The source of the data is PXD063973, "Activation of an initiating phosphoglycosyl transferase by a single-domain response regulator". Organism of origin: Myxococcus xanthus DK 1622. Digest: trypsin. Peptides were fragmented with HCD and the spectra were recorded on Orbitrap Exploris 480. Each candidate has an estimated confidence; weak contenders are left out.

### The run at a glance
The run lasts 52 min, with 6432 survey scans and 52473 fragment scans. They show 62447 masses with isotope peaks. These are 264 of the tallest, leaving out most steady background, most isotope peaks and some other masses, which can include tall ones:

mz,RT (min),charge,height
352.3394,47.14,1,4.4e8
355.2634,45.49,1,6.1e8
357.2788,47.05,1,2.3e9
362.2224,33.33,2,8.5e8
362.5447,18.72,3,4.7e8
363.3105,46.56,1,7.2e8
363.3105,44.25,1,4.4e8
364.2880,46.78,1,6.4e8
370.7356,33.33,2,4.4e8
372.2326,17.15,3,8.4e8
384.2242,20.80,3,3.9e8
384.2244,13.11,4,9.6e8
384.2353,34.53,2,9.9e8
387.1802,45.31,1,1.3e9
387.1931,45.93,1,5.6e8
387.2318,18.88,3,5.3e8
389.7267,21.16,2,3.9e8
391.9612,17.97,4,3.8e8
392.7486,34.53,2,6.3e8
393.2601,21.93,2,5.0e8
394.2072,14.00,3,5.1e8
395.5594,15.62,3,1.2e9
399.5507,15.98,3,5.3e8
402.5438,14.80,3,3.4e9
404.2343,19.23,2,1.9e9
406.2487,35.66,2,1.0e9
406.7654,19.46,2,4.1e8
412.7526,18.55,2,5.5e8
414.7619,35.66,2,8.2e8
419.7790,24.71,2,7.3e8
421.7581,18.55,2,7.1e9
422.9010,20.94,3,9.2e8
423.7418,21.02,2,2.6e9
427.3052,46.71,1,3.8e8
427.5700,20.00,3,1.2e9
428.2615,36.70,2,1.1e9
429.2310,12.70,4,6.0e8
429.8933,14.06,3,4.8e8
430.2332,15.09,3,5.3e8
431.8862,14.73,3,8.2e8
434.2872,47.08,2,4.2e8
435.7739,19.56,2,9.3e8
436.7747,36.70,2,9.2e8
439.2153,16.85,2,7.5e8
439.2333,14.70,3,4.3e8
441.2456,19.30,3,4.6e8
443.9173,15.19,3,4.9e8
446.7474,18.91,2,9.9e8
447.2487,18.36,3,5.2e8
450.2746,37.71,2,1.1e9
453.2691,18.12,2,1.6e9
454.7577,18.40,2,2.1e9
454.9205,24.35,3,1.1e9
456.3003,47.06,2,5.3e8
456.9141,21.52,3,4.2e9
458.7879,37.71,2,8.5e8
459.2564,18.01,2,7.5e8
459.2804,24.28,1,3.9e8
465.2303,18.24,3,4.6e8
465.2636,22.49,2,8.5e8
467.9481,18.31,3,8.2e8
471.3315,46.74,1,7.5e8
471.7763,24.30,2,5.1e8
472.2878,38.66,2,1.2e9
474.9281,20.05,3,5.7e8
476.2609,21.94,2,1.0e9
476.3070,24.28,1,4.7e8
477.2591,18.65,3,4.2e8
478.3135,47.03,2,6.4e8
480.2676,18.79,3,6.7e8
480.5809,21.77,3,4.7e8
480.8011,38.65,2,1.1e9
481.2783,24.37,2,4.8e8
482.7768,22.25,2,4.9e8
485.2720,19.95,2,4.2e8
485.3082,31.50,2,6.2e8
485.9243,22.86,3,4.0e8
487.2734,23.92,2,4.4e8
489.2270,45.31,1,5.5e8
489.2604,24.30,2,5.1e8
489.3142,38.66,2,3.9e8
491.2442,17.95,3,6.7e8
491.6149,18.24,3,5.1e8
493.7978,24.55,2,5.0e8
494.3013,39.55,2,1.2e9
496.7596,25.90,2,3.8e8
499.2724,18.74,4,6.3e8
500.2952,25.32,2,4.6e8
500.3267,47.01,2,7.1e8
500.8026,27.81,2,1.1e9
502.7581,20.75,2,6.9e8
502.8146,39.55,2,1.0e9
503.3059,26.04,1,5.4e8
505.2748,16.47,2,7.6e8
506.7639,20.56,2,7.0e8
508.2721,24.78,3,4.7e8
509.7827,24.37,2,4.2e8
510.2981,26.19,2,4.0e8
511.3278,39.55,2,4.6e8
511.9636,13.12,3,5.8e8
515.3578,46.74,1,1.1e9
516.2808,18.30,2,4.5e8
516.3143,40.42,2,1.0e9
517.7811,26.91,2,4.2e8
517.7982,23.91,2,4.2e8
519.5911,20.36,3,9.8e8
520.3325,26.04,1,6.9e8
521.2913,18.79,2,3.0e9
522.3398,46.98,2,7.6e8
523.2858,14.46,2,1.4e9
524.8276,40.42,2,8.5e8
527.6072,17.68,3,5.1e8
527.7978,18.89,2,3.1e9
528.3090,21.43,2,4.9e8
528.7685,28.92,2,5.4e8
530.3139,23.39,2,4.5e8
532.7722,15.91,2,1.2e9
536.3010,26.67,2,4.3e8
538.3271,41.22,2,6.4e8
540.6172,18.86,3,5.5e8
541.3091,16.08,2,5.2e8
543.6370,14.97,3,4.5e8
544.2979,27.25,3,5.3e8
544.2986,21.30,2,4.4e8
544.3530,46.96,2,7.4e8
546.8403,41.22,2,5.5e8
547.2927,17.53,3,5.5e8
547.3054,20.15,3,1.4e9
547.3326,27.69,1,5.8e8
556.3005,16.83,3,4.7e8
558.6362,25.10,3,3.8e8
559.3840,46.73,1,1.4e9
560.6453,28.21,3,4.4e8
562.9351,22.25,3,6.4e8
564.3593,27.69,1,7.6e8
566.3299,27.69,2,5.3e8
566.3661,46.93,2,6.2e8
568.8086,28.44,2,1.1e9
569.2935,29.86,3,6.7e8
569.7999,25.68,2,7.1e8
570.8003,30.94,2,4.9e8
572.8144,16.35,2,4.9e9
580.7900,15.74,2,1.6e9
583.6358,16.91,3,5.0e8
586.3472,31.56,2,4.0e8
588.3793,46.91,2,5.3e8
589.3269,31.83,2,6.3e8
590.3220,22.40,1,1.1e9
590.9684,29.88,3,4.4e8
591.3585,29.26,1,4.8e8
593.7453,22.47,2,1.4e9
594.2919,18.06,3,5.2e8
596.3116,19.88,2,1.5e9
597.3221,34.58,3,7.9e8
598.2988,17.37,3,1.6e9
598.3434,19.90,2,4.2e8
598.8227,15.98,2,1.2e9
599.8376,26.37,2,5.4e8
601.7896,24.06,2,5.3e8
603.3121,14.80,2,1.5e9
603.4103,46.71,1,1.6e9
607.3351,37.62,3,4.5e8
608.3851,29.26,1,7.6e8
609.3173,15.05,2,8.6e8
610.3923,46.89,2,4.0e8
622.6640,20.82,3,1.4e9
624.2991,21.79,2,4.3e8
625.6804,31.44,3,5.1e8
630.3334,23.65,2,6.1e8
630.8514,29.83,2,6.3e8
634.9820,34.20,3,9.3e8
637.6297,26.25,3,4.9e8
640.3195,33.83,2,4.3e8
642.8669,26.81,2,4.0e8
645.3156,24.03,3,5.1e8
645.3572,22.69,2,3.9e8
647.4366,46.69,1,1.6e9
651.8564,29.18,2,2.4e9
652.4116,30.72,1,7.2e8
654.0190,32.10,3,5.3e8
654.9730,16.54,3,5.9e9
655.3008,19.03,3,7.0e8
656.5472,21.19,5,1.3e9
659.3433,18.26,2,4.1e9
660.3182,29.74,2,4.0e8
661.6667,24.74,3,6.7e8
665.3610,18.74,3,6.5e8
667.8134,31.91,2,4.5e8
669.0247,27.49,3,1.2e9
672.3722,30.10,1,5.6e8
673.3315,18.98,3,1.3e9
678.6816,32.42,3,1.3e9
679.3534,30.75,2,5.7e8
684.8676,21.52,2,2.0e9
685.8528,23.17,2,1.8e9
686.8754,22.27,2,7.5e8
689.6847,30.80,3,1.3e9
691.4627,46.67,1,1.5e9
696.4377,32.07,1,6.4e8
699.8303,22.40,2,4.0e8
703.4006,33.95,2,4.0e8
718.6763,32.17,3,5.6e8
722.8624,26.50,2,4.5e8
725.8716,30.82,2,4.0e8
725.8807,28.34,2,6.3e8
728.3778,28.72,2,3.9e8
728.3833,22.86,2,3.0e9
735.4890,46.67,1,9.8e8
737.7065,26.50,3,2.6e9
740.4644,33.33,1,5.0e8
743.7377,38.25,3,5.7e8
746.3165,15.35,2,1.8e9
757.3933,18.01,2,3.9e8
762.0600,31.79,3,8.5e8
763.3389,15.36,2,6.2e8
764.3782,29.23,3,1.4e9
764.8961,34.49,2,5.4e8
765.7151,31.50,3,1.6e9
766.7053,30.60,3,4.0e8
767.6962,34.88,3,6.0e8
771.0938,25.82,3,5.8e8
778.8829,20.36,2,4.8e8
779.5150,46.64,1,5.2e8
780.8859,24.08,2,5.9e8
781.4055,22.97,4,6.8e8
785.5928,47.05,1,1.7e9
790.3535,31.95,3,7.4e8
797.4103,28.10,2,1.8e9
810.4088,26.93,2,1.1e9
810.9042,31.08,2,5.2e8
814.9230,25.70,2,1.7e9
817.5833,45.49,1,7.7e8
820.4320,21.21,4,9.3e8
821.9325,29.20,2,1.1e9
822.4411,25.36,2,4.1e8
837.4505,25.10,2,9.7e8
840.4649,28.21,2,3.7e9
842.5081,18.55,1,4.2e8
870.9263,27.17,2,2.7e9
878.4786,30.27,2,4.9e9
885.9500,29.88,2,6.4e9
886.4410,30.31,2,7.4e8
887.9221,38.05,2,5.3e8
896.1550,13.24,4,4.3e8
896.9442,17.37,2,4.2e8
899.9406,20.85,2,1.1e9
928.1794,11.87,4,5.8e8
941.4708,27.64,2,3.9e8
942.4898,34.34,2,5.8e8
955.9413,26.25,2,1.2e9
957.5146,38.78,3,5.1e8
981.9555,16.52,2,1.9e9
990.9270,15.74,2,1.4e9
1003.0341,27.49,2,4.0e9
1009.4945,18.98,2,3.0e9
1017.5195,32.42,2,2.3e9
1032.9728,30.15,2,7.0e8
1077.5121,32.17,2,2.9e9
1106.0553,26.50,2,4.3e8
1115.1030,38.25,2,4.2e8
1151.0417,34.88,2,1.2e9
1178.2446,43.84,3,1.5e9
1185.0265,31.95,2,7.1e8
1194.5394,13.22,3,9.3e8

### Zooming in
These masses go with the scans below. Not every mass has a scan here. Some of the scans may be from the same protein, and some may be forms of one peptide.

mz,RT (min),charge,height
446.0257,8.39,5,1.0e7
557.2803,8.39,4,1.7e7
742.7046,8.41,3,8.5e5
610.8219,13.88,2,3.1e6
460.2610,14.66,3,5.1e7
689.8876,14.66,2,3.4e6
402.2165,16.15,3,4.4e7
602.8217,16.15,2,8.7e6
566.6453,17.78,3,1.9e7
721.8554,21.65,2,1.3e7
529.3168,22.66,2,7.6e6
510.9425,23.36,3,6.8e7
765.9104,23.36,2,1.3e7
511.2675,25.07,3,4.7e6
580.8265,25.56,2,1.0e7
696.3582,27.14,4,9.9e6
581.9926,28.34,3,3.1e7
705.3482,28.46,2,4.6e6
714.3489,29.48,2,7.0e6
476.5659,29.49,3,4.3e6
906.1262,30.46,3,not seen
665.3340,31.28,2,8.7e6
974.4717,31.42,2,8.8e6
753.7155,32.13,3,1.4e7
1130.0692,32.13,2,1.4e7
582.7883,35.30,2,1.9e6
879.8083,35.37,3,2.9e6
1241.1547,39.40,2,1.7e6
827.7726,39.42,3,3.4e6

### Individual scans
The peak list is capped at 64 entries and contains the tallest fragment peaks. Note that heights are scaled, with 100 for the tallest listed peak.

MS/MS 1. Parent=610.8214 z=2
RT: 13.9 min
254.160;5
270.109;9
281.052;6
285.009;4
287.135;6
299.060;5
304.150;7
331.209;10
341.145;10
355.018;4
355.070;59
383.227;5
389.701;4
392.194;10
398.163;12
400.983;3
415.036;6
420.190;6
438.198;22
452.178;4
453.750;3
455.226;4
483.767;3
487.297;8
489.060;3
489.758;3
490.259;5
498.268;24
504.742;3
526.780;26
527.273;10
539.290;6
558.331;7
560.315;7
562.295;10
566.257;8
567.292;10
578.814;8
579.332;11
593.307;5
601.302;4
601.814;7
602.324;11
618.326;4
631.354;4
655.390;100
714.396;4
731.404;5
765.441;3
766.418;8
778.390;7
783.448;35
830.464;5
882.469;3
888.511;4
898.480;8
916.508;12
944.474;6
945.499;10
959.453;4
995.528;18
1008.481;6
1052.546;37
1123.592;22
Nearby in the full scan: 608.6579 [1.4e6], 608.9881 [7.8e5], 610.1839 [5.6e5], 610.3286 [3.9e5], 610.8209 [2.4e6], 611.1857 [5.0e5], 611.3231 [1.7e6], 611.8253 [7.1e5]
Peak identities: 270.109 -> int. GPD, 331.209 -> y3+, 341.145 -> int. PDQ, 420.190 -> b5-H2O+, 438.198 -> b5+, 487.297 -> y5+, 489.758 -> y10-NH3++, 498.268 -> y10++, 526.780 -> y11++, 558.331 -> y6+, 562.295 -> y12++, 566.257 -> b6+, 601.814 -> parent-H2O++, 655.390 -> y7+, 766.418 -> y8-NH3+, 783.448 -> y8+, 898.480 -> y9+, 995.528 -> y10+, 1052.546 -> y11+, 1123.592 -> y12+
Match: PAGPDQPAGVGVR
Confidence in the match: good, 90%
Source protein: Response regulator (MXAN_1087, Q1DDC6)

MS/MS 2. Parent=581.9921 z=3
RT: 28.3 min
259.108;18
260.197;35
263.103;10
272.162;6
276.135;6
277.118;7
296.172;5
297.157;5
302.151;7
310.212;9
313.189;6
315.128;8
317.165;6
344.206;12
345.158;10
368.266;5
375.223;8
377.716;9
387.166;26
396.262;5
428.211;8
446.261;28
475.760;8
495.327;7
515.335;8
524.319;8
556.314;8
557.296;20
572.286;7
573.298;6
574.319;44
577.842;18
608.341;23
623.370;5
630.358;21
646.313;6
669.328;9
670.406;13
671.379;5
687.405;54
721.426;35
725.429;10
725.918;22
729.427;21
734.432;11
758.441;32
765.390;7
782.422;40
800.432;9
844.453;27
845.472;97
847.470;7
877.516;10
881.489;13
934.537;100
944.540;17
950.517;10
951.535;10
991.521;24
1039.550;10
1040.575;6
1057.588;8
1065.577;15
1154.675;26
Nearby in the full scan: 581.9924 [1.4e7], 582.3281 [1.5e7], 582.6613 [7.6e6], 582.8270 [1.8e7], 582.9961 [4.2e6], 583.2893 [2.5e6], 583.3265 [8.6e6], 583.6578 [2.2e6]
Peak identities: 259.108 -> b2-H2O+, 260.197 -> y2+, 272.162 -> int. SAL, 276.135 -> int. FQ, 277.118 -> b2+, 310.212 -> int. PLV, 313.189 -> int. ALQ, 315.128 -> int. QAD, 344.206 -> y6++, 375.223 -> y3+, 387.166 -> b3-H2O+, 396.262 -> int. GKPL, 428.211 -> int. LQAD, 446.261 -> y4+, 556.314 -> y5-H2O+, 557.296 -> y5-NH3+, 572.286 -> b5-H2O+, 574.319 -> y5+, 577.842 -> y11++, 669.328 -> b6-H2O+, 670.406 -> y13++, 687.405 -> y6+, 725.429 -> y14-H2O++, 725.918 -> y14-NH3++, 734.432 -> y14++, 758.441 -> y7+, 782.422 -> b7-H2O+, 800.432 -> b7+, 845.472 -> y8+, 881.489 -> b8-H2O+, 944.540 -> y9+, 1039.550 -> b10-H2O+, 1154.675 -> y11+
Match: EFQGKPLVSALQADLK
Confidence in the match: firm, 99%
Source protein: Chaperone protein HtpG (htpG, Q1CZI7)

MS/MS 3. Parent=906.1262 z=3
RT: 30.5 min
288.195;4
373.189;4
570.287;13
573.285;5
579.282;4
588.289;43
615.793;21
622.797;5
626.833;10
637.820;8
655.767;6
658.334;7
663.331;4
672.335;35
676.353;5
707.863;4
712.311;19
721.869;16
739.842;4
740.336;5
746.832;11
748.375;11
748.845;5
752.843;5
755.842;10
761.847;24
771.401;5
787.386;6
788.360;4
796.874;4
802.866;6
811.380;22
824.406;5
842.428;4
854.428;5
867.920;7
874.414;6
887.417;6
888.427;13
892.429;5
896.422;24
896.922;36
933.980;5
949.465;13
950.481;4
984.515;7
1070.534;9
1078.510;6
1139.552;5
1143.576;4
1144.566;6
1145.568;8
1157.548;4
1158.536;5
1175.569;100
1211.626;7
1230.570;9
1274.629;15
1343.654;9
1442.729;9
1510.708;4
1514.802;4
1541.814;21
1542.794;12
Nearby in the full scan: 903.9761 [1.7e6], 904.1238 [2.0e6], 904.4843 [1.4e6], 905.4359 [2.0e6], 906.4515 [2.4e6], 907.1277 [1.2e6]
Peak identities: 373.189 -> int. VC[Carbamidomethyl]L, 579.282 -> y11-H2O++, 588.289 -> y11++, 615.793 -> b11++, 637.820 -> y12++, 663.331 -> b12-H2O++, 672.335 -> b12++, 721.869 -> b13++, 771.401 -> b14++, 787.386 -> b7+, 874.414 -> b8+, 949.465 -> y9+, 1070.534 -> b10+, 1078.510 -> y10+, 1157.548 -> y11-H2O+, 1158.536 -> y11-NH3+, 1175.569 -> y11+, 1230.570 -> b11+, 1274.629 -> y12+, 1343.654 -> b12+, 1442.729 -> b13+, 1541.814 -> b14+
Match: VSDRLTDSPVC[Carbamidomethyl]LVVPEGGSPAYLER
Confidence in the match: good, 90%
Source protein: Chaperone protein HtpG (htpG, Q1CZI7)

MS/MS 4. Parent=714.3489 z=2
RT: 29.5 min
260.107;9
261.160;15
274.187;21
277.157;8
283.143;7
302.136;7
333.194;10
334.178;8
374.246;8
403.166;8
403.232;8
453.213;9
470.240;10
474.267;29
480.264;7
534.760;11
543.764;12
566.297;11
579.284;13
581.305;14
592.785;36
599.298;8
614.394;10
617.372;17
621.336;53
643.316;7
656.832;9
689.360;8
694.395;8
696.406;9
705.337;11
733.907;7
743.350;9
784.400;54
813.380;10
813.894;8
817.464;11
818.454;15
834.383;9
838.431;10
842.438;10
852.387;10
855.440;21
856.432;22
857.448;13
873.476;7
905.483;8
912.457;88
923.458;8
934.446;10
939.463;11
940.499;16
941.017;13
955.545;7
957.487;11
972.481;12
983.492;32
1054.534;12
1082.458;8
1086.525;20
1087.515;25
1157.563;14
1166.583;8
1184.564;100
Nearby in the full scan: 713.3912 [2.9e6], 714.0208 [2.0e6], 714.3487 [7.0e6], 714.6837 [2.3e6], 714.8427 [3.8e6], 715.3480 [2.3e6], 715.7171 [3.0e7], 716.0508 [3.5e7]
Peak identities: 333.194 -> y2+, 480.264 -> y3+, 581.305 -> y4+, 592.785 -> y9++, 656.832 -> y10++, 694.395 -> y5+, 705.337 -> parent-H2O++, 857.448 -> y6+, 972.481 -> y7+, 1087.515 -> y8+, 1184.564 -> y9+
Match: DKPDDYLTFWK
Confidence in the match: firm, 99%
Source protein: Chaperone protein HtpG (htpG, Q1CZI7)
Another precursor seems to contribute: YANLHGSITEAAGAYFAEVR/3 at m/z 714.02, with 274.187 -> y2+, 403.232 -> y3+, 474.267 -> y4+, 599.298 -> b5+, 621.336 -> y5+, 743.350 -> b7+, 784.400 -> y6+, 855.440 -> y7+, 856.432 -> b8+, 912.457 -> y8+, 957.487 -> b9+, 983.492 -> y9+, 1054.534 -> y10+, 1086.525 -> b10+, 1157.563 -> b11+

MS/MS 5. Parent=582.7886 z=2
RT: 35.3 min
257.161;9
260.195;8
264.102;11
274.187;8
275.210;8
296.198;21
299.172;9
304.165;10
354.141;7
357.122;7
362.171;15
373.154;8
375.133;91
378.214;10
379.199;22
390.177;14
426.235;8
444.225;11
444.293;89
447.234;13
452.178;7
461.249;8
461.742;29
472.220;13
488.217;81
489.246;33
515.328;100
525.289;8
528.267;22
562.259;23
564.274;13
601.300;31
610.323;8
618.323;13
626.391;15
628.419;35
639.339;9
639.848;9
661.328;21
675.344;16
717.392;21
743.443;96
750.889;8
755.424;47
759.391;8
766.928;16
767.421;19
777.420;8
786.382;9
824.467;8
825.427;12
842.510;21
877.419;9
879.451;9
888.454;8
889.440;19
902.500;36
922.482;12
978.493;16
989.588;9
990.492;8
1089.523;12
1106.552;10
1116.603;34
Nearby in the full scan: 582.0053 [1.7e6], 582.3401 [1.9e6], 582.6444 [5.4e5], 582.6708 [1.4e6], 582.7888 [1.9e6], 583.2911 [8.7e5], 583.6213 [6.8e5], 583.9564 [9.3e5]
Peak identities: 299.172 -> int. IGQ, 304.165 -> int. FGV, 357.122 -> b3-H2O+, 375.133 -> b3+, 379.199 -> y4+, 390.177 -> int. GQFG, 488.217 -> b4+, 564.274 -> y6+, 601.300 -> b5+, 786.382 -> b7+, 1089.523 -> b10+
Match: DMQLIGQFGVG
Confidence in the match: firm, 99%
Source protein: Chaperone protein HtpG (htpG, Q1CZI7)

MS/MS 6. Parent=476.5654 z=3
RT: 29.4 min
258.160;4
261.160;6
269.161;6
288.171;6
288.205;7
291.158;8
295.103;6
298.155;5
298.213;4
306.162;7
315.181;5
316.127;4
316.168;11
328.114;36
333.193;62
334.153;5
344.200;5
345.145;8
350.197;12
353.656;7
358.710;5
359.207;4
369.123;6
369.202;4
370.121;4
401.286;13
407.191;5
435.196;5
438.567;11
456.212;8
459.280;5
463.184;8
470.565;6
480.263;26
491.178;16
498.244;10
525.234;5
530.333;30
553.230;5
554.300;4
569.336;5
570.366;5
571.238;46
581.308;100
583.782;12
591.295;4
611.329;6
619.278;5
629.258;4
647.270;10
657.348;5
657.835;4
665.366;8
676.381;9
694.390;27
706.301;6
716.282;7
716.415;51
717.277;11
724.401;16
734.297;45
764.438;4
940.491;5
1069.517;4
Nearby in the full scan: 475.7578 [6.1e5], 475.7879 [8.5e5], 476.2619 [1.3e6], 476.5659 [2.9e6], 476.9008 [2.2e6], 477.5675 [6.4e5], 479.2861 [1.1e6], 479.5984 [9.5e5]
The same neutral mass as scan 4, in a different charge state and at about the same time. Shared peaks include scan 4's y2+, y3+, y4+ and y5+.
Peak identities: 291.158 -> y4++, 306.162 -> int. FW-CO, 315.181 -> y2-H2O+, 316.168 -> y2-NH3+, 328.114 -> int. PDD, 333.193 -> y2+, 334.153 -> int. FW, 456.212 -> b4+, 470.565 -> parent-H2O+++, 480.263 -> y3+, 491.178 -> int. PDDY, 553.230 -> b5-H2O+, 571.238 -> b5+, 581.308 -> y4+, 583.782 -> y9-H2O++, 676.381 -> y5-H2O+, 694.390 -> y5+, 706.301 -> a6+, 716.282 -> b6-H2O+, 717.277 -> b6-NH3+, 734.297 -> b6+, 1069.517 -> y8-H2O+
Match: DKPDDYLTFWK
Confidence in the match: firm, 99%
Source protein: Chaperone protein HtpG (htpG, Q1CZI7)

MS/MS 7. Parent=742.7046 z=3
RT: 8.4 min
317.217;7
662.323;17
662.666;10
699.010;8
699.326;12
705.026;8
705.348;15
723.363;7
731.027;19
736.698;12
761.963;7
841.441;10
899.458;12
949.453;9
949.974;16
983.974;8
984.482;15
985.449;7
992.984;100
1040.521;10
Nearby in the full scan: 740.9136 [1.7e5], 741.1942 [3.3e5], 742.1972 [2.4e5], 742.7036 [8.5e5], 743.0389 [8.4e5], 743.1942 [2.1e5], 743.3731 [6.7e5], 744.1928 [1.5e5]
Peak identities: 317.217 -> y3+, 736.698 -> parent-H2O+++, 841.441 -> y14++, 949.453 -> y16++, 983.974 -> b17++, 984.482 -> y17-NH3++, 992.984 -> y17++, 1040.521 -> b18++
Match: LQSTDEQKKEQEQHAEGLK
Confidence in the match: good, 90%
Source protein: Chaperone protein HtpG (htpG, Q1CZI7)

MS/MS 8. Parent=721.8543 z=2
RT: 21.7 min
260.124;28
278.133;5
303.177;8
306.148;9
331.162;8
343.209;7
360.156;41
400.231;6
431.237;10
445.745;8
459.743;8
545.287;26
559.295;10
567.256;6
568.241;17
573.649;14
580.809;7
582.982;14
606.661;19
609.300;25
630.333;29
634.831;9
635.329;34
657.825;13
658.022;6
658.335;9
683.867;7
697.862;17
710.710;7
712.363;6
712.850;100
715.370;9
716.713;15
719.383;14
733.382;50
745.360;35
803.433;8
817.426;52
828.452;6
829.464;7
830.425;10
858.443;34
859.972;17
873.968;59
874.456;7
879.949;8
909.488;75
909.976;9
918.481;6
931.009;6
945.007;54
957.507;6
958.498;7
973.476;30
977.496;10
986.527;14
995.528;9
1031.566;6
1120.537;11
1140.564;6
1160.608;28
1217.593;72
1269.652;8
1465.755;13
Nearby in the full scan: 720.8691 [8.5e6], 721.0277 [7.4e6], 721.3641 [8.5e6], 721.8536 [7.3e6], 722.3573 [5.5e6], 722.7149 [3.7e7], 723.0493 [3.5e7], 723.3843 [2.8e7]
Peak identities: 303.177 -> y2+, 306.148 -> b3-NH3+, 360.156 -> int. PFD, 431.237 -> y3+, 559.295 -> y4+, 567.256 -> b5-H2O+, 568.241 -> b5-NH3+, 609.300 -> y10++, 630.333 -> y5+, 657.825 -> y11++, 712.850 -> parent-H2O++, 745.360 -> y6+, 858.443 -> y7+, 973.476 -> y8+, 1120.537 -> y9+, 1217.593 -> y10+
Match: QPPFDLDAQQQR
Confidence in the match: firm, 99%
Source protein: Chaperone protein HtpG (htpG, Q1CZI7)
Another precursor seems to contribute: RKDGQYGLIEPHAPAIAATGT/3 at m/z 722.71, with 278.133 -> y3+, 400.231 -> b3+, 918.481 -> b8+, 1031.566 -> b9+, 1160.608 -> b10+, 1465.755 -> b13+

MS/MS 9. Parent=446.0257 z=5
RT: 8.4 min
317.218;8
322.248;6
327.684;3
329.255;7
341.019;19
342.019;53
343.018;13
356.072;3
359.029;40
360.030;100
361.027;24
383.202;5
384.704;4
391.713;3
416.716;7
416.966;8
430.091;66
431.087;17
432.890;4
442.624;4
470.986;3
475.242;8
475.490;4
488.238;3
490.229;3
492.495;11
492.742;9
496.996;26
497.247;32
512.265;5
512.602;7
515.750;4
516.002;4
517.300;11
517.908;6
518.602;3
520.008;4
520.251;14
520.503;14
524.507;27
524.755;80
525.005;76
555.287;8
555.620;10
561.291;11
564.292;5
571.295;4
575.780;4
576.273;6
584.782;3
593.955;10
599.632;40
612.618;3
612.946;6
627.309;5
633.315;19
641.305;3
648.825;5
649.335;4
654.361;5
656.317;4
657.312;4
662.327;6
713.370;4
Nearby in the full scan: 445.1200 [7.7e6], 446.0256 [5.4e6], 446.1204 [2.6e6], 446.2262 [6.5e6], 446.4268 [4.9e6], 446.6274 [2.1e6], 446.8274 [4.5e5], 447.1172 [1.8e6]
Peak identities: 317.218 -> y3+, 327.684 -> y6++, 383.202 -> y7-NH3++, 391.713 -> y7++, 432.890 -> y11+++, 442.624 -> parent-NH3^5, 517.300 -> y5+, 561.291 -> y14+++, 575.780 -> y10-H2O++, 576.273 -> y10-NH3++, 584.782 -> y10++, 599.632 -> y15+++, 633.315 -> y16+++, 654.361 -> y6+, 656.317 -> b17+++, 662.327 -> y17+++
Match: LQSTDEQKKEQEQHAEGLK
Confidence in the match: firm, 99%
Source protein: Chaperone protein HtpG (htpG, Q1CZI7)

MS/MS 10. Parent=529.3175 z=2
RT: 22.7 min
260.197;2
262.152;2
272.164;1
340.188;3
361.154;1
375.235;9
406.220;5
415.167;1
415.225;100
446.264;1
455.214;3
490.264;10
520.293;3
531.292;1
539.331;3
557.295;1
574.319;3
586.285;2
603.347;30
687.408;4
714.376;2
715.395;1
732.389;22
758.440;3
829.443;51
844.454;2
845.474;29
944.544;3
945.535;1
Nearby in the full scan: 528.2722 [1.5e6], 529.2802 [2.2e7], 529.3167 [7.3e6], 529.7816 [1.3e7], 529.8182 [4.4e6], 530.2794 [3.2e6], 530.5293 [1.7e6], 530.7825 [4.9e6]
Compared with scan 2, the neutral mass is about 686.33 Da lighter. The peaks in common include scan 2's y2+, y4+, y5+, y6+, y7+, y8+ and y9+.
Peak identities: 260.197 -> y2+, 446.264 -> y4+, 557.295 -> y5-NH3+, 574.319 -> y5+, 687.408 -> y6+, 758.440 -> y7+, 845.474 -> y8+, 944.544 -> y9+
Match: LVSALQADLK
Confidence in the match: firm, 99%
Source protein: Chaperone protein HtpG (htpG, Q1CZI7)

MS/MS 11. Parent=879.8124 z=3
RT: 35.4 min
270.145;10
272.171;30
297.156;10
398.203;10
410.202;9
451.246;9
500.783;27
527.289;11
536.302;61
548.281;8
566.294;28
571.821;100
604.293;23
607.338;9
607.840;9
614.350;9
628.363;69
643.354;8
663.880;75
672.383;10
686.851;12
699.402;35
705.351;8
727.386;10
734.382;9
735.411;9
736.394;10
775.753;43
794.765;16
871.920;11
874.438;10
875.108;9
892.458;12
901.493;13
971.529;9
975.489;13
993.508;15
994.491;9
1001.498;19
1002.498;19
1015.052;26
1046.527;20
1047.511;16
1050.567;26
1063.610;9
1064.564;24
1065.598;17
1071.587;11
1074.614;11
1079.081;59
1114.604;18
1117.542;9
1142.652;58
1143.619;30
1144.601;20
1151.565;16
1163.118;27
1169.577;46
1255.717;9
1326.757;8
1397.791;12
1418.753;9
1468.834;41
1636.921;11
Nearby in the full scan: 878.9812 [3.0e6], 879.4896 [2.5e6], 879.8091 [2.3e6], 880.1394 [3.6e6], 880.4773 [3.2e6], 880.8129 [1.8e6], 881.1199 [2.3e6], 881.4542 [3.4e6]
Peak identities: 270.145 -> int. TPA, 297.156 -> int. PAQ, 398.203 -> int. PAQT, 451.246 -> b8++, 500.783 -> b9++, 536.302 -> b10++, 566.294 -> int. PAPAQT, 571.821 -> b11++, 604.293 -> y7+, 628.363 -> b12++, 663.880 -> b13++, 672.383 -> b6+, 699.402 -> b14++, 901.493 -> b8+, 1001.498 -> y11+, 1002.498 -> y11+ M+1, 1071.587 -> b10+, 1151.565 -> y13-H2O+, 1169.577 -> y13+, 1255.717 -> b12+, 1326.757 -> b13+, 1397.791 -> b14+, 1468.834 -> b15+, 1636.921 -> b17+
Match: RMTGLLTQVAALAAAPAPAQTPASATAS
Confidence in the match: good, 90%
Source protein: Chaperone protein HtpG (htpG, Q1CZI7)

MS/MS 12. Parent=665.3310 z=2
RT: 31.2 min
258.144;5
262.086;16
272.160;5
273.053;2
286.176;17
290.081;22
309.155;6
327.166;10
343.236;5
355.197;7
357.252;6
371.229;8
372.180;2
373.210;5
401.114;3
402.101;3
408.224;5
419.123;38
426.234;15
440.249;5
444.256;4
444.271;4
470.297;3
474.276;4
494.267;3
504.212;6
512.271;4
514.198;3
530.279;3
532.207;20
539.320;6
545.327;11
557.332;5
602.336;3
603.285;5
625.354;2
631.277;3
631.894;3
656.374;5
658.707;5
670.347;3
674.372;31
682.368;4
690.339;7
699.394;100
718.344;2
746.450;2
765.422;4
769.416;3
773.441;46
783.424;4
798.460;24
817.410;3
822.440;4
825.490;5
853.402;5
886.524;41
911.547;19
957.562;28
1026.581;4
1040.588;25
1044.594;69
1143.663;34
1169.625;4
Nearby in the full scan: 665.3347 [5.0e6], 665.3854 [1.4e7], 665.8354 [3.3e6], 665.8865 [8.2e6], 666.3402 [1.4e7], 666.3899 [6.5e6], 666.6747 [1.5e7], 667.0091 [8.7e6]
Peak identities: 262.086 -> a2+, 290.081 -> b2+, 401.114 -> b3-H2O+, 419.123 -> b3+, 504.212 -> a4+, 514.198 -> b4-H2O+, 532.207 -> b4+, 602.336 -> y4+, 631.277 -> b5+, 682.368 -> y5-NH3+, 699.394 -> y5+, 798.460 -> y6+, 911.547 -> y7+, 1040.588 -> y8+, 1169.625 -> y9+
Match: C[Carbamidomethyl]EELVPQWLR
Confidence in the match: good, 90%
Source protein: Chaperone protein HtpG (htpG, Q1CZI7)
Another precursor seems to contribute: SVVSALVETSLPK/2 at m/z 665.38, with 286.176 -> b3+, 357.252 -> y3+, 373.210 -> b4+, 545.327 -> y5+, 557.332 -> b6+, 674.372 -> y6+, 773.441 -> y7+, 886.524 -> y8+, 957.562 -> y9+, 1044.594 -> y10+, 1143.663 -> y11+

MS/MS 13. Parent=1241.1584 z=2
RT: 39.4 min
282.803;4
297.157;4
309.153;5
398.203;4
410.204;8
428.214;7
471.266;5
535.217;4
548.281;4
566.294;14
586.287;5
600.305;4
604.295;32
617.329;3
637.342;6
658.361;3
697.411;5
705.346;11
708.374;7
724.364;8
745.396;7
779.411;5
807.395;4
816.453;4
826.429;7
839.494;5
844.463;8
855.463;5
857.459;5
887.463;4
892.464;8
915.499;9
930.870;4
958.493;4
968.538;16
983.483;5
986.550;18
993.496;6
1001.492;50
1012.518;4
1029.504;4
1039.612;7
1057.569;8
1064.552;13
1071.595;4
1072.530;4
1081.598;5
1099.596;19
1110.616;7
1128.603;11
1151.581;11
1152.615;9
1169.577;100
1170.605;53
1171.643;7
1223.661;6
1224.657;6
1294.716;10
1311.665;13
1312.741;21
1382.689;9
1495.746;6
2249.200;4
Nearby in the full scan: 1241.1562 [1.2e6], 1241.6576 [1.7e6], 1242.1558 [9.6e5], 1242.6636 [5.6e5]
Relative to scan 11, the neutral mass is about 156.11 Da lighter. Shared peaks include that scan's y7+, y11+ and y13+. Moved by the same mass: that scan's b8+ to 745.396 (b7+ here), b15+ to 1312.741 (b14+ here).
Peak identities: 297.157 -> int. PAQ, 398.203 -> int. PAQT, 428.214 -> int. PASAT, 566.294 -> int. PAPAQT, 586.287 -> y7-H2O+, 604.295 -> y7+, 617.329 -> b6+, 705.346 -> y8+, 745.396 -> b7+, 844.463 -> b8+, 915.499 -> b9+, 968.538 -> b10-H2O+, 983.483 -> y11-H2O+, 986.550 -> b10+, 1001.492 -> y11+, 1072.530 -> y12+, 1081.598 -> b11-H2O+, 1151.581 -> y13-H2O+, 1169.577 -> y13+, 1223.661 -> b13-H2O+, 1224.657 -> b13-NH3+, 1294.716 -> b14-H2O+, 1311.665 -> y15+, 1312.741 -> b14+, 1382.689 -> y16+, 1495.746 -> y17+, 2249.200 -> y25+
Match: MTGLLTQVAALAAAPAPAQTPASATAS
Confidence in the match: firm, 99%
Source protein: Chaperone protein HtpG (htpG, Q1CZI7)

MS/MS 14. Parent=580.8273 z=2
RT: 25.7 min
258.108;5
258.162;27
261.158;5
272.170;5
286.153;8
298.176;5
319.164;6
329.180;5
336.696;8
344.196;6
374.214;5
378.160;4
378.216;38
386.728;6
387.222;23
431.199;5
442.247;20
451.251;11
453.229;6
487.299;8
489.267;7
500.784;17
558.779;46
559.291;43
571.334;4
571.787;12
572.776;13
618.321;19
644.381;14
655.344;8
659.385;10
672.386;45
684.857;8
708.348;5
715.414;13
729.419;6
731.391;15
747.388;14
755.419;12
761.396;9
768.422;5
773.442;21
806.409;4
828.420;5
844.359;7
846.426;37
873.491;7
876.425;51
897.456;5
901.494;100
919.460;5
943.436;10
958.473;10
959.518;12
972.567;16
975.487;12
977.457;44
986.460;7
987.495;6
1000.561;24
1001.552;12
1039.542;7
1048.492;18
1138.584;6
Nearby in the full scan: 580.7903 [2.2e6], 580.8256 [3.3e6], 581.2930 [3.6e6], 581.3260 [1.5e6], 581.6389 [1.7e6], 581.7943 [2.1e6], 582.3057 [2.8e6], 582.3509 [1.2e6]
Against scan 11, this peptide measures about 1476.78 Da lighter. Shared peaks include that scan's b6+, b8+, b8++ and b9++.
Peak identities: 329.180 -> int. TQV, 336.696 -> b6++, 378.216 -> b7-H2O++, 387.222 -> b7++, 442.247 -> b8-H2O++, 451.251 -> b8++, 489.267 -> y5+, 500.784 -> b9++, 672.386 -> b6+, 755.419 -> b7-H2O+, 901.494 -> b8+, 972.567 -> a9+, 1000.561 -> b9+
Match: RMTGLLTQVAA
Confidence in the match: firm, 99%
Source protein: Chaperone protein HtpG (htpG, Q1CZI7)

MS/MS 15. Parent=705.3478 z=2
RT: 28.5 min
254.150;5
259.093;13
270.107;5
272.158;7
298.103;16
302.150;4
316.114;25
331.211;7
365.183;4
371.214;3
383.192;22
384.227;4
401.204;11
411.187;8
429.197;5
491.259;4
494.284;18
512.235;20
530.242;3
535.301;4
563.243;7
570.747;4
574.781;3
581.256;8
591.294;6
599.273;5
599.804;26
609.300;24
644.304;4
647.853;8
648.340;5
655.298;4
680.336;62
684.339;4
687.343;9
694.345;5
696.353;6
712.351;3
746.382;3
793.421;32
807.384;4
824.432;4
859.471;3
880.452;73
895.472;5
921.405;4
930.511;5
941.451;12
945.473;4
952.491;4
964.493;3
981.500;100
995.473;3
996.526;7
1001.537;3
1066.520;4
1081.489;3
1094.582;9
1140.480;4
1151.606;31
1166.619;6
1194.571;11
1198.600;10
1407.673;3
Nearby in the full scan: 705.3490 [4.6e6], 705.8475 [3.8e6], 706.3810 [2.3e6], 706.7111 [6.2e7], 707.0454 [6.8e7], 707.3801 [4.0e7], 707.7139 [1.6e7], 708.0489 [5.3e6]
Peak identities: 254.150 -> int. GLT-H2O, 259.093 -> b2+, 272.158 -> int. GLT, 298.103 -> b3-H2O+, 316.114 -> b3+, 331.211 -> y3+, 401.204 -> a4+, 411.187 -> b4-H2O+, 429.197 -> b4+, 491.259 -> y9++, 512.235 -> b5-H2O+, 530.242 -> b5+, 591.294 -> y5-H2O+, 599.273 -> b6-H2O+, 609.300 -> y5+, 680.336 -> y6+, 712.351 -> b7-H2O+, 793.421 -> y7+, 880.452 -> y8+, 981.500 -> y9+, 1094.582 -> y10+, 1151.606 -> y11+
Match: EEGLTSLADYVGR
Confidence in the match: firm, 99%
Source protein: Chaperone protein HtpG (htpG, Q1CZI7)

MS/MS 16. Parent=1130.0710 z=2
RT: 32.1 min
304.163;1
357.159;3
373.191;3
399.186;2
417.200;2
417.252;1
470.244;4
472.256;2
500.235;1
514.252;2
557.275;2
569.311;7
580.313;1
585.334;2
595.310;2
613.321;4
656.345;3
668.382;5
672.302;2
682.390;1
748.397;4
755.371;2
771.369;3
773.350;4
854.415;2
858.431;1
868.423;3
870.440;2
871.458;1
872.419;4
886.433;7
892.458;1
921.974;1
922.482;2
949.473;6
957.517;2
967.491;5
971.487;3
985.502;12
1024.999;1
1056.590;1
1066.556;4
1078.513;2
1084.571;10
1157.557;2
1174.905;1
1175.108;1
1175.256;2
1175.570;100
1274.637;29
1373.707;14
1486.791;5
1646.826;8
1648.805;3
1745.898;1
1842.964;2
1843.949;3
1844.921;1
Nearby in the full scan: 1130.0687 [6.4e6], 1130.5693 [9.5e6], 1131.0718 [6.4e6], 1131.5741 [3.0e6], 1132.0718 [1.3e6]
Compared with scan 3, this peptide measures about 457.23 Da lighter. The peaks in common include that scan's y9+, y10+, y11+ and y12+. Shifted by that mass: that scan's b11+ to 773.350 (b7+ here), b12+ to 886.433 (b8+ here), b13+ to 985.502 (b9+ here), b14+ to 1084.571 (b10+ here).
Peak identities: 304.163 -> y2+, 357.159 -> int. PVC[Carbamidomethyl], 373.191 -> int. VC[Carbamidomethyl]L, 399.186 -> b4-H2O+, 417.200 -> b4+, 417.252 -> y3+, 470.244 -> int. PVC[Carbamidomethyl]L, 472.256 -> int. VC[Carbamidomethyl]LV, 514.252 -> b5+, 569.311 -> int. PVC[Carbamidomethyl]LV, 580.313 -> y4+, 595.310 -> b6-H2O+, 613.321 -> b6+, 668.382 -> int. PVC[Carbamidomethyl]LVV, 748.397 -> y6+, 773.350 -> b7+, 868.423 -> b8-H2O+, 886.433 -> b8+, 892.458 -> y8+, 921.974 -> y17++, 922.482 -> y17++ M+1, 949.473 -> y9+, 967.491 -> b9-H2O+, 985.502 -> b9+, 1066.556 -> b10-H2O+, 1078.513 -> y10+, 1084.571 -> b10+, 1157.557 -> y11-H2O+, 1175.570 -> y11+, 1274.637 -> y12+, 1373.707 -> y13+, 1486.791 -> y14+, 1646.826 -> y15+, 1745.898 -> y16+, 1842.964 -> y17+
Match: LTDSPVC[Carbamidomethyl]LVVPEGGSPAYLER
Confidence in the match: firm, 99%
Source protein: Chaperone protein HtpG (htpG, Q1CZI7)

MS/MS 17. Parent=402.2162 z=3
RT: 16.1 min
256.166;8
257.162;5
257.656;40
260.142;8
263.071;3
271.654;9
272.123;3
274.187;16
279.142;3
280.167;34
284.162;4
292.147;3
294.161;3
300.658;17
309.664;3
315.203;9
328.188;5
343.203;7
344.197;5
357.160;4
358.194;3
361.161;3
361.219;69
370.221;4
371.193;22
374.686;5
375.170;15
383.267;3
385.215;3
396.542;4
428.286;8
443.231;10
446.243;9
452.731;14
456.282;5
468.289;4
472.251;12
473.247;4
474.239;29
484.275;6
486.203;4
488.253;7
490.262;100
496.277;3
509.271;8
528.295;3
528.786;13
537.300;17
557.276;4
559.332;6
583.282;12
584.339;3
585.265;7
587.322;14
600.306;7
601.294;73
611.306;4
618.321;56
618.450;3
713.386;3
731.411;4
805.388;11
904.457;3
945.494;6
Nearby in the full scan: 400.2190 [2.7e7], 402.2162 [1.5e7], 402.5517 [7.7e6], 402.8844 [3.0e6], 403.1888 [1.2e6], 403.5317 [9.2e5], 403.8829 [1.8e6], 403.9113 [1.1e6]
Peak identities: 257.162 -> y2-NH3+, 260.142 -> b2+, 274.187 -> y2+, 294.161 -> b5++, 300.658 -> y5-H2O++, 309.664 -> y5++, 328.188 -> int. DVL, 343.203 -> y3-H2O+, 344.197 -> y3-NH3+, 357.160 -> b3-H2O+, 358.194 -> b6++, 361.219 -> y3+, 371.193 -> int. LQE, 375.170 -> b3+, 396.542 -> parent-NH3+++, 446.243 -> a4+, 456.282 -> int. KDVL, 472.251 -> y4-H2O+, 473.247 -> y8++, 474.239 -> b4+, 490.262 -> y4+, 528.295 -> y9-H2O++, 528.786 -> y9-NH3++, 537.300 -> y9++, 587.322 -> b5+, 600.306 -> y5-H2O+, 601.294 -> y5-NH3+, 618.321 -> y5+, 713.386 -> y6-H2O+, 731.411 -> y6+, 945.494 -> y8+
Match: MKDVLQESVR
Confidence in the match: firm, 99%
Source protein: Chaperone protein HtpG (htpG, Q1CZI7)

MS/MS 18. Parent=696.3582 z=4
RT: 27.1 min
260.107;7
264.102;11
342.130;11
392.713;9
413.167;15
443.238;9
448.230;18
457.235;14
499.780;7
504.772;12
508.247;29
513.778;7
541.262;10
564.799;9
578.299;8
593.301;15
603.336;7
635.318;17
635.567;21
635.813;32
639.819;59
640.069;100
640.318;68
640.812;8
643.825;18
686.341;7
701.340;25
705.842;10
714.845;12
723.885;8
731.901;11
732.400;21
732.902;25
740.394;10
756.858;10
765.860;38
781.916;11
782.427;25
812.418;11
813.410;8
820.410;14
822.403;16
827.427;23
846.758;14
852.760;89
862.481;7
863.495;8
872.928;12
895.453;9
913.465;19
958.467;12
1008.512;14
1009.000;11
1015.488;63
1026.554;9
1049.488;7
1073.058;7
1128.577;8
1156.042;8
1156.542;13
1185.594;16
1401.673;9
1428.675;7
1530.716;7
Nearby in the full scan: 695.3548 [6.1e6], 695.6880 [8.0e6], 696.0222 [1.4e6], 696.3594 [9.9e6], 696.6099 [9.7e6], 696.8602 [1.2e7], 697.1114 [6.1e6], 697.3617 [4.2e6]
Peak identities: 342.130 -> int. PDE, 413.167 -> int. PDEA, 508.247 -> y9++, 541.262 -> int. PDEAK, 593.301 -> y11++, 603.336 -> y5+, 635.318 -> y12-NH3++, 639.819 -> y24++++, 640.069 -> y24++++ M+1, 640.318 -> y24++++ M+2, 643.825 -> y12++, 701.340 -> y13++, 740.394 -> y6+, 756.858 -> y14-H2O++, 765.860 -> y14++, 820.410 -> y23+++, 822.403 -> y15++, 827.427 -> y7+, 852.760 -> y24+++, 872.928 -> y16++, 958.467 -> y8+, 1008.512 -> y19++, 1015.488 -> y9+, 1128.577 -> y10+, 1185.594 -> y11+, 1401.673 -> y13+, 1530.716 -> y14+
Match: LIPDEAKGTLTIEDTGIGMSHDELVK
Confidence in the match: firm, 99%
Source protein: Chaperone protein HtpG (htpG, Q1CZI7)

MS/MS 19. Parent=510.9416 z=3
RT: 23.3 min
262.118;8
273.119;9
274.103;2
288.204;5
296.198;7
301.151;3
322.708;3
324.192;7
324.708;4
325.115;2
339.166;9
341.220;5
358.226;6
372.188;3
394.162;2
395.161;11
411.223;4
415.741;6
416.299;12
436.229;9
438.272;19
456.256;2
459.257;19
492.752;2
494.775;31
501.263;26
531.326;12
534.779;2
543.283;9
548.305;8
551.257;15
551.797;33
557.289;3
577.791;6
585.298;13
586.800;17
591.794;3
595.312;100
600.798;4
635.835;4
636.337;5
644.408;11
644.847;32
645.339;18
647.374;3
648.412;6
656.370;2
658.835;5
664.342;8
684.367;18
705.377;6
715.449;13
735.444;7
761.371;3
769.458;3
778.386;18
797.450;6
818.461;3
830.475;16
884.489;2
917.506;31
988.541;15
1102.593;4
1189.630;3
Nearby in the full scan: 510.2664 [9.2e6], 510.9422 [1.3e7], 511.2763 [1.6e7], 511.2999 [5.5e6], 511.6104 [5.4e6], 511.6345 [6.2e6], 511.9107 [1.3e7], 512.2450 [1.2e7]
Peak identities: 273.119 -> int. SNA, 274.103 -> int. ASD, 288.204 -> y2+, 301.151 -> int. VSN, 322.708 -> y5++, 324.192 -> b3-H2O+, 358.226 -> y6++, 372.188 -> int. VSNA, 411.223 -> b4-H2O+, 415.741 -> y7++, 416.299 -> y3+, 459.257 -> y8++, 494.775 -> y9++, 531.326 -> y4+, 543.283 -> b5+, 551.797 -> y10++, 586.800 -> y11-NH3++, 595.312 -> y11++, 636.337 -> y12-NH3++, 644.408 -> y5+, 644.847 -> y12++, 715.449 -> y6+, 830.475 -> y7+, 917.506 -> y8+, 988.541 -> y9+, 1102.593 -> y10+
Match: ELVSNASDALDKLR
Confidence in the match: firm, 99%
Source protein: Chaperone protein HtpG (htpG, Q1CZI7)
Another precursor seems to contribute: REAVEVLSPLPPPK/3 at m/z 511.30, with 341.220 -> y3+, 438.272 -> y4+, 456.256 -> b4+, 585.298 -> b5+, 648.412 -> y6+, 684.367 -> b6+, 735.444 -> y7+, 797.450 -> b7+, 884.489 -> b8+

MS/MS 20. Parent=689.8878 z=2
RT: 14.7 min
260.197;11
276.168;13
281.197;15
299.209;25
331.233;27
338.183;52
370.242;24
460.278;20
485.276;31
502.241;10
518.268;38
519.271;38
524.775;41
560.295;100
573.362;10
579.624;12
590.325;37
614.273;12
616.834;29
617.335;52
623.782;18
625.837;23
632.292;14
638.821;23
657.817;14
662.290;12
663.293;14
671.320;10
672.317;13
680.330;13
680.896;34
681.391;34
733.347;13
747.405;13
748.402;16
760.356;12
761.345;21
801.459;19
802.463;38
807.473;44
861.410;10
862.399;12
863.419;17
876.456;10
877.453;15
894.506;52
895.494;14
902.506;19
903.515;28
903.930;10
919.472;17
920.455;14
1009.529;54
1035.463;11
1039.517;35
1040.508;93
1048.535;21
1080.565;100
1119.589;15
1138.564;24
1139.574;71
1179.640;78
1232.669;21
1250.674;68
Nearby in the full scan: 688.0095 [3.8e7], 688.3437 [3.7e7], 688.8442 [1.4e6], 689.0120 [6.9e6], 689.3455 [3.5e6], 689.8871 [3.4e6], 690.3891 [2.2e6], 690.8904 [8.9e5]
Peak identities: 260.197 -> y2+, 281.197 -> b3-H2O+, 299.209 -> b3+, 331.233 -> y3+, 370.242 -> b4+, 460.278 -> y4+, 485.276 -> b5+, 524.775 -> b10++, 560.295 -> b11++, 573.362 -> y5+, 590.325 -> y11++, 616.834 -> b12++, 617.335 -> y12-NH3++, 625.837 -> y12++, 680.896 -> parent-H2O++, 681.391 -> parent-H2O++ M+1, 807.473 -> y7+, 894.506 -> y8+, 1009.529 -> y9+, 1048.535 -> b10+, 1080.565 -> y10+, 1119.589 -> b11+, 1179.640 -> y11+, 1232.669 -> b12+, 1250.674 -> y12+
Match: KAVADSPHLEALK
Confidence in the match: firm, 99%
Source protein: Chaperone protein HtpG (htpG, Q1CZI7)

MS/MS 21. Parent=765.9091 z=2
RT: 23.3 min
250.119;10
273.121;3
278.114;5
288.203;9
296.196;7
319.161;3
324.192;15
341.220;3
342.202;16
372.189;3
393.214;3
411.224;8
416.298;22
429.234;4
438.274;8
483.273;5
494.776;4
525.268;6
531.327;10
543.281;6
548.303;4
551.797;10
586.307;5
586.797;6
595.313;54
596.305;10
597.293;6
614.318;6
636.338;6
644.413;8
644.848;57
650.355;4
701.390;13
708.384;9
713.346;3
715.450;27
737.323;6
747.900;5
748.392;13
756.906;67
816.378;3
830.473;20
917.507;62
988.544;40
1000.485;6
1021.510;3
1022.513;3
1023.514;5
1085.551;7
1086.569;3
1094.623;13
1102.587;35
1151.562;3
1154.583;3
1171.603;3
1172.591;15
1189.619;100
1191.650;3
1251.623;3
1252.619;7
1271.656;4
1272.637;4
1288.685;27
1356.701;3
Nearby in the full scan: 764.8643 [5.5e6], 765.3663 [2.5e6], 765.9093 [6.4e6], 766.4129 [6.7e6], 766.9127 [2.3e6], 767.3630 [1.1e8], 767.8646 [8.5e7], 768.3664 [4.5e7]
The same neutral mass as scan 19, at another charge and at about the same time. Shared peaks include that scan's y7+, y8+, y9+, y9++, y10+, y10++, y11++ and y12++.
Peak identities: 273.121 -> int. SNA, 288.203 -> y2+, 324.192 -> b3-H2O+, 342.202 -> b3+, 372.189 -> int. VSNA, 411.224 -> b4-H2O+, 416.298 -> y3+, 429.234 -> b4+, 494.776 -> y9++, 525.268 -> b5-H2O+, 531.327 -> y4+, 543.281 -> b5+, 551.797 -> y10++, 586.307 -> y11-H2O++, 586.797 -> y11-NH3++, 595.313 -> y11++, 596.305 -> b6-H2O+, 597.293 -> b6-NH3+, 614.318 -> b6+, 636.338 -> y12-NH3++, 644.413 -> y5+, 644.848 -> y12++, 701.390 -> y13++, 715.450 -> y6+, 756.906 -> parent-H2O++, 816.378 -> b8+, 830.473 -> y7+, 917.507 -> y8+, 988.544 -> y9+, 1085.551 -> y10-NH3+, 1102.587 -> y10+, 1171.603 -> y11-H2O+, 1172.591 -> y11-NH3+, 1189.619 -> y11+, 1271.656 -> y12-NH3+, 1288.685 -> y12+, 1356.701 -> b13+
Match: ELVSNASDALDKLR
Confidence in the match: firm, 99%
Source protein: Chaperone protein HtpG (htpG, Q1CZI7)

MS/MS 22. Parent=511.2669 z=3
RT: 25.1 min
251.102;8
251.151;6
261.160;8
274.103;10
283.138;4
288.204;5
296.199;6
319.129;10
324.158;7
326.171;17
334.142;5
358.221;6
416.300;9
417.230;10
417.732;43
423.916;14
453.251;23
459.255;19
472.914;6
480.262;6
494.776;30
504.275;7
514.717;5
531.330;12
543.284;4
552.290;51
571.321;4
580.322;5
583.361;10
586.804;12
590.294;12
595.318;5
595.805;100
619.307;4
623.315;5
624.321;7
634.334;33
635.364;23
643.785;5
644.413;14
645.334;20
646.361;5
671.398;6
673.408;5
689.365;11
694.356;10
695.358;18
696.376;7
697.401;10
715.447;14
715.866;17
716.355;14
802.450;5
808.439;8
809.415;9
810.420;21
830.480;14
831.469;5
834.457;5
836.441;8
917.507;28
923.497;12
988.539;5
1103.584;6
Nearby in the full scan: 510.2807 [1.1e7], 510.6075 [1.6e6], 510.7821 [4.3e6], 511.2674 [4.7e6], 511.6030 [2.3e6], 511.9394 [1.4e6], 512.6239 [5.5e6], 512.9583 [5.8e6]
Compared with scan 21, this peptide measures about 0.98 Da heavier. The peaks in common include scan 21's y3+, y4+, y5+, y6+, y7+, y8+, y9+ and y9++. Moved by the same mass, divided by the ion's charge: scan 21's y10+ to 1103.584, y10++ to 552.290, y11++ to 595.805, y12++ to 645.334.
Peak identities: 274.103 -> int. SN[Deamidated]A, 288.204 -> y2+, 358.221 -> y6++, 416.300 -> y3+, 459.255 -> y8++, 494.776 -> y9++, 531.330 -> y4+, 543.284 -> y10-H2O++, 552.290 -> y10++, 586.804 -> y11-H2O++, 595.805 -> y11++, 644.413 -> y5+, 645.334 -> y12++, 715.447 -> y6+, 830.480 -> y7+, 917.507 -> y8+, 988.539 -> y9+, 1103.584 -> y10+
Match: ELVSN[Deamidated]ASDALDKLR
Confidence in the match: good, 90%
Source protein: Chaperone protein HtpG (htpG, Q1CZI7)

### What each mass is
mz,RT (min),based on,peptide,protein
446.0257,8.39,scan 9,LQSTDEQKKEQEQHAEGLK,htpG
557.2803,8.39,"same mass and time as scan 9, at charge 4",LQSTDEQKKEQEQHAEGLK,htpG
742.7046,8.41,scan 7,LQSTDEQKKEQEQHAEGLK,htpG
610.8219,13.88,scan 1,PAGPDQPAGVGVR,Response regulator (Q1DDC6)
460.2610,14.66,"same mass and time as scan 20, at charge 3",KAVADSPHLEALK,htpG
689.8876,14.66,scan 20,KAVADSPHLEALK,htpG
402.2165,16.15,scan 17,MKDVLQESVR,htpG
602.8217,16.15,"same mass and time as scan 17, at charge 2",MKDVLQESVR,htpG
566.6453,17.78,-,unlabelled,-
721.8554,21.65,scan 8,QPPFDLDAQQQR,htpG
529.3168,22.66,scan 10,LVSALQADLK,htpG
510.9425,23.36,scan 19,ELVSNASDALDKLR,htpG
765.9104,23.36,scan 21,ELVSNASDALDKLR,htpG
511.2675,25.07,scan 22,ELVSN[Deamidated]ASDALDKLR,htpG
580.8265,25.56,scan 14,RMTGLLTQVAA,htpG
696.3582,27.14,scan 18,LIPDEAKGTLTIEDTGIGMSHDELVK,htpG
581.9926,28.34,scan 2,EFQGKPLVSALQADLK,htpG
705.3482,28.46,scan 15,EEGLTSLADYVGR,htpG
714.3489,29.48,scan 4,DKPDDYLTFWK,htpG
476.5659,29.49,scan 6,DKPDDYLTFWK,htpG
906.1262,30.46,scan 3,VSDRLTDSPVC[Carbamidomethyl]LVVPEGGSPAYLER,htpG
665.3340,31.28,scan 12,C[Carbamidomethyl]EELVPQWLR,htpG
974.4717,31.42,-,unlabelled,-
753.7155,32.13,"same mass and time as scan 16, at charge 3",LTDSPVC[Carbamidomethyl]LVVPEGGSPAYLER,htpG
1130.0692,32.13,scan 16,LTDSPVC[Carbamidomethyl]LVVPEGGSPAYLER,htpG
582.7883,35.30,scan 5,DMQLIGQFGVG,htpG
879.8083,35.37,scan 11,RMTGLLTQVAALAAAPAPAQTPASATAS,htpG
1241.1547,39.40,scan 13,MTGLLTQVAALAAAPAPAQTPASATAS,htpG
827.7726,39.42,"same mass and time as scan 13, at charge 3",MTGLLTQVAALAAAPAPAQTPASATAS,htpG

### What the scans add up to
- Scans 2, 3, 4, 5, 6, 7, 8, 9, 10, 11, 12, 13, 14, 15, 16, 17, 18, 19, 20, 21 and 22: 17 peptides of Chaperone protein HtpG (htpG, Q1CZI7). These scans cover residues 39-52, 72-97, 122-132, 292-303, 318-327, 374-384, 415-427, 444-456, 479-513, 519-528, 532-556 and 627-654 of its 654 residues.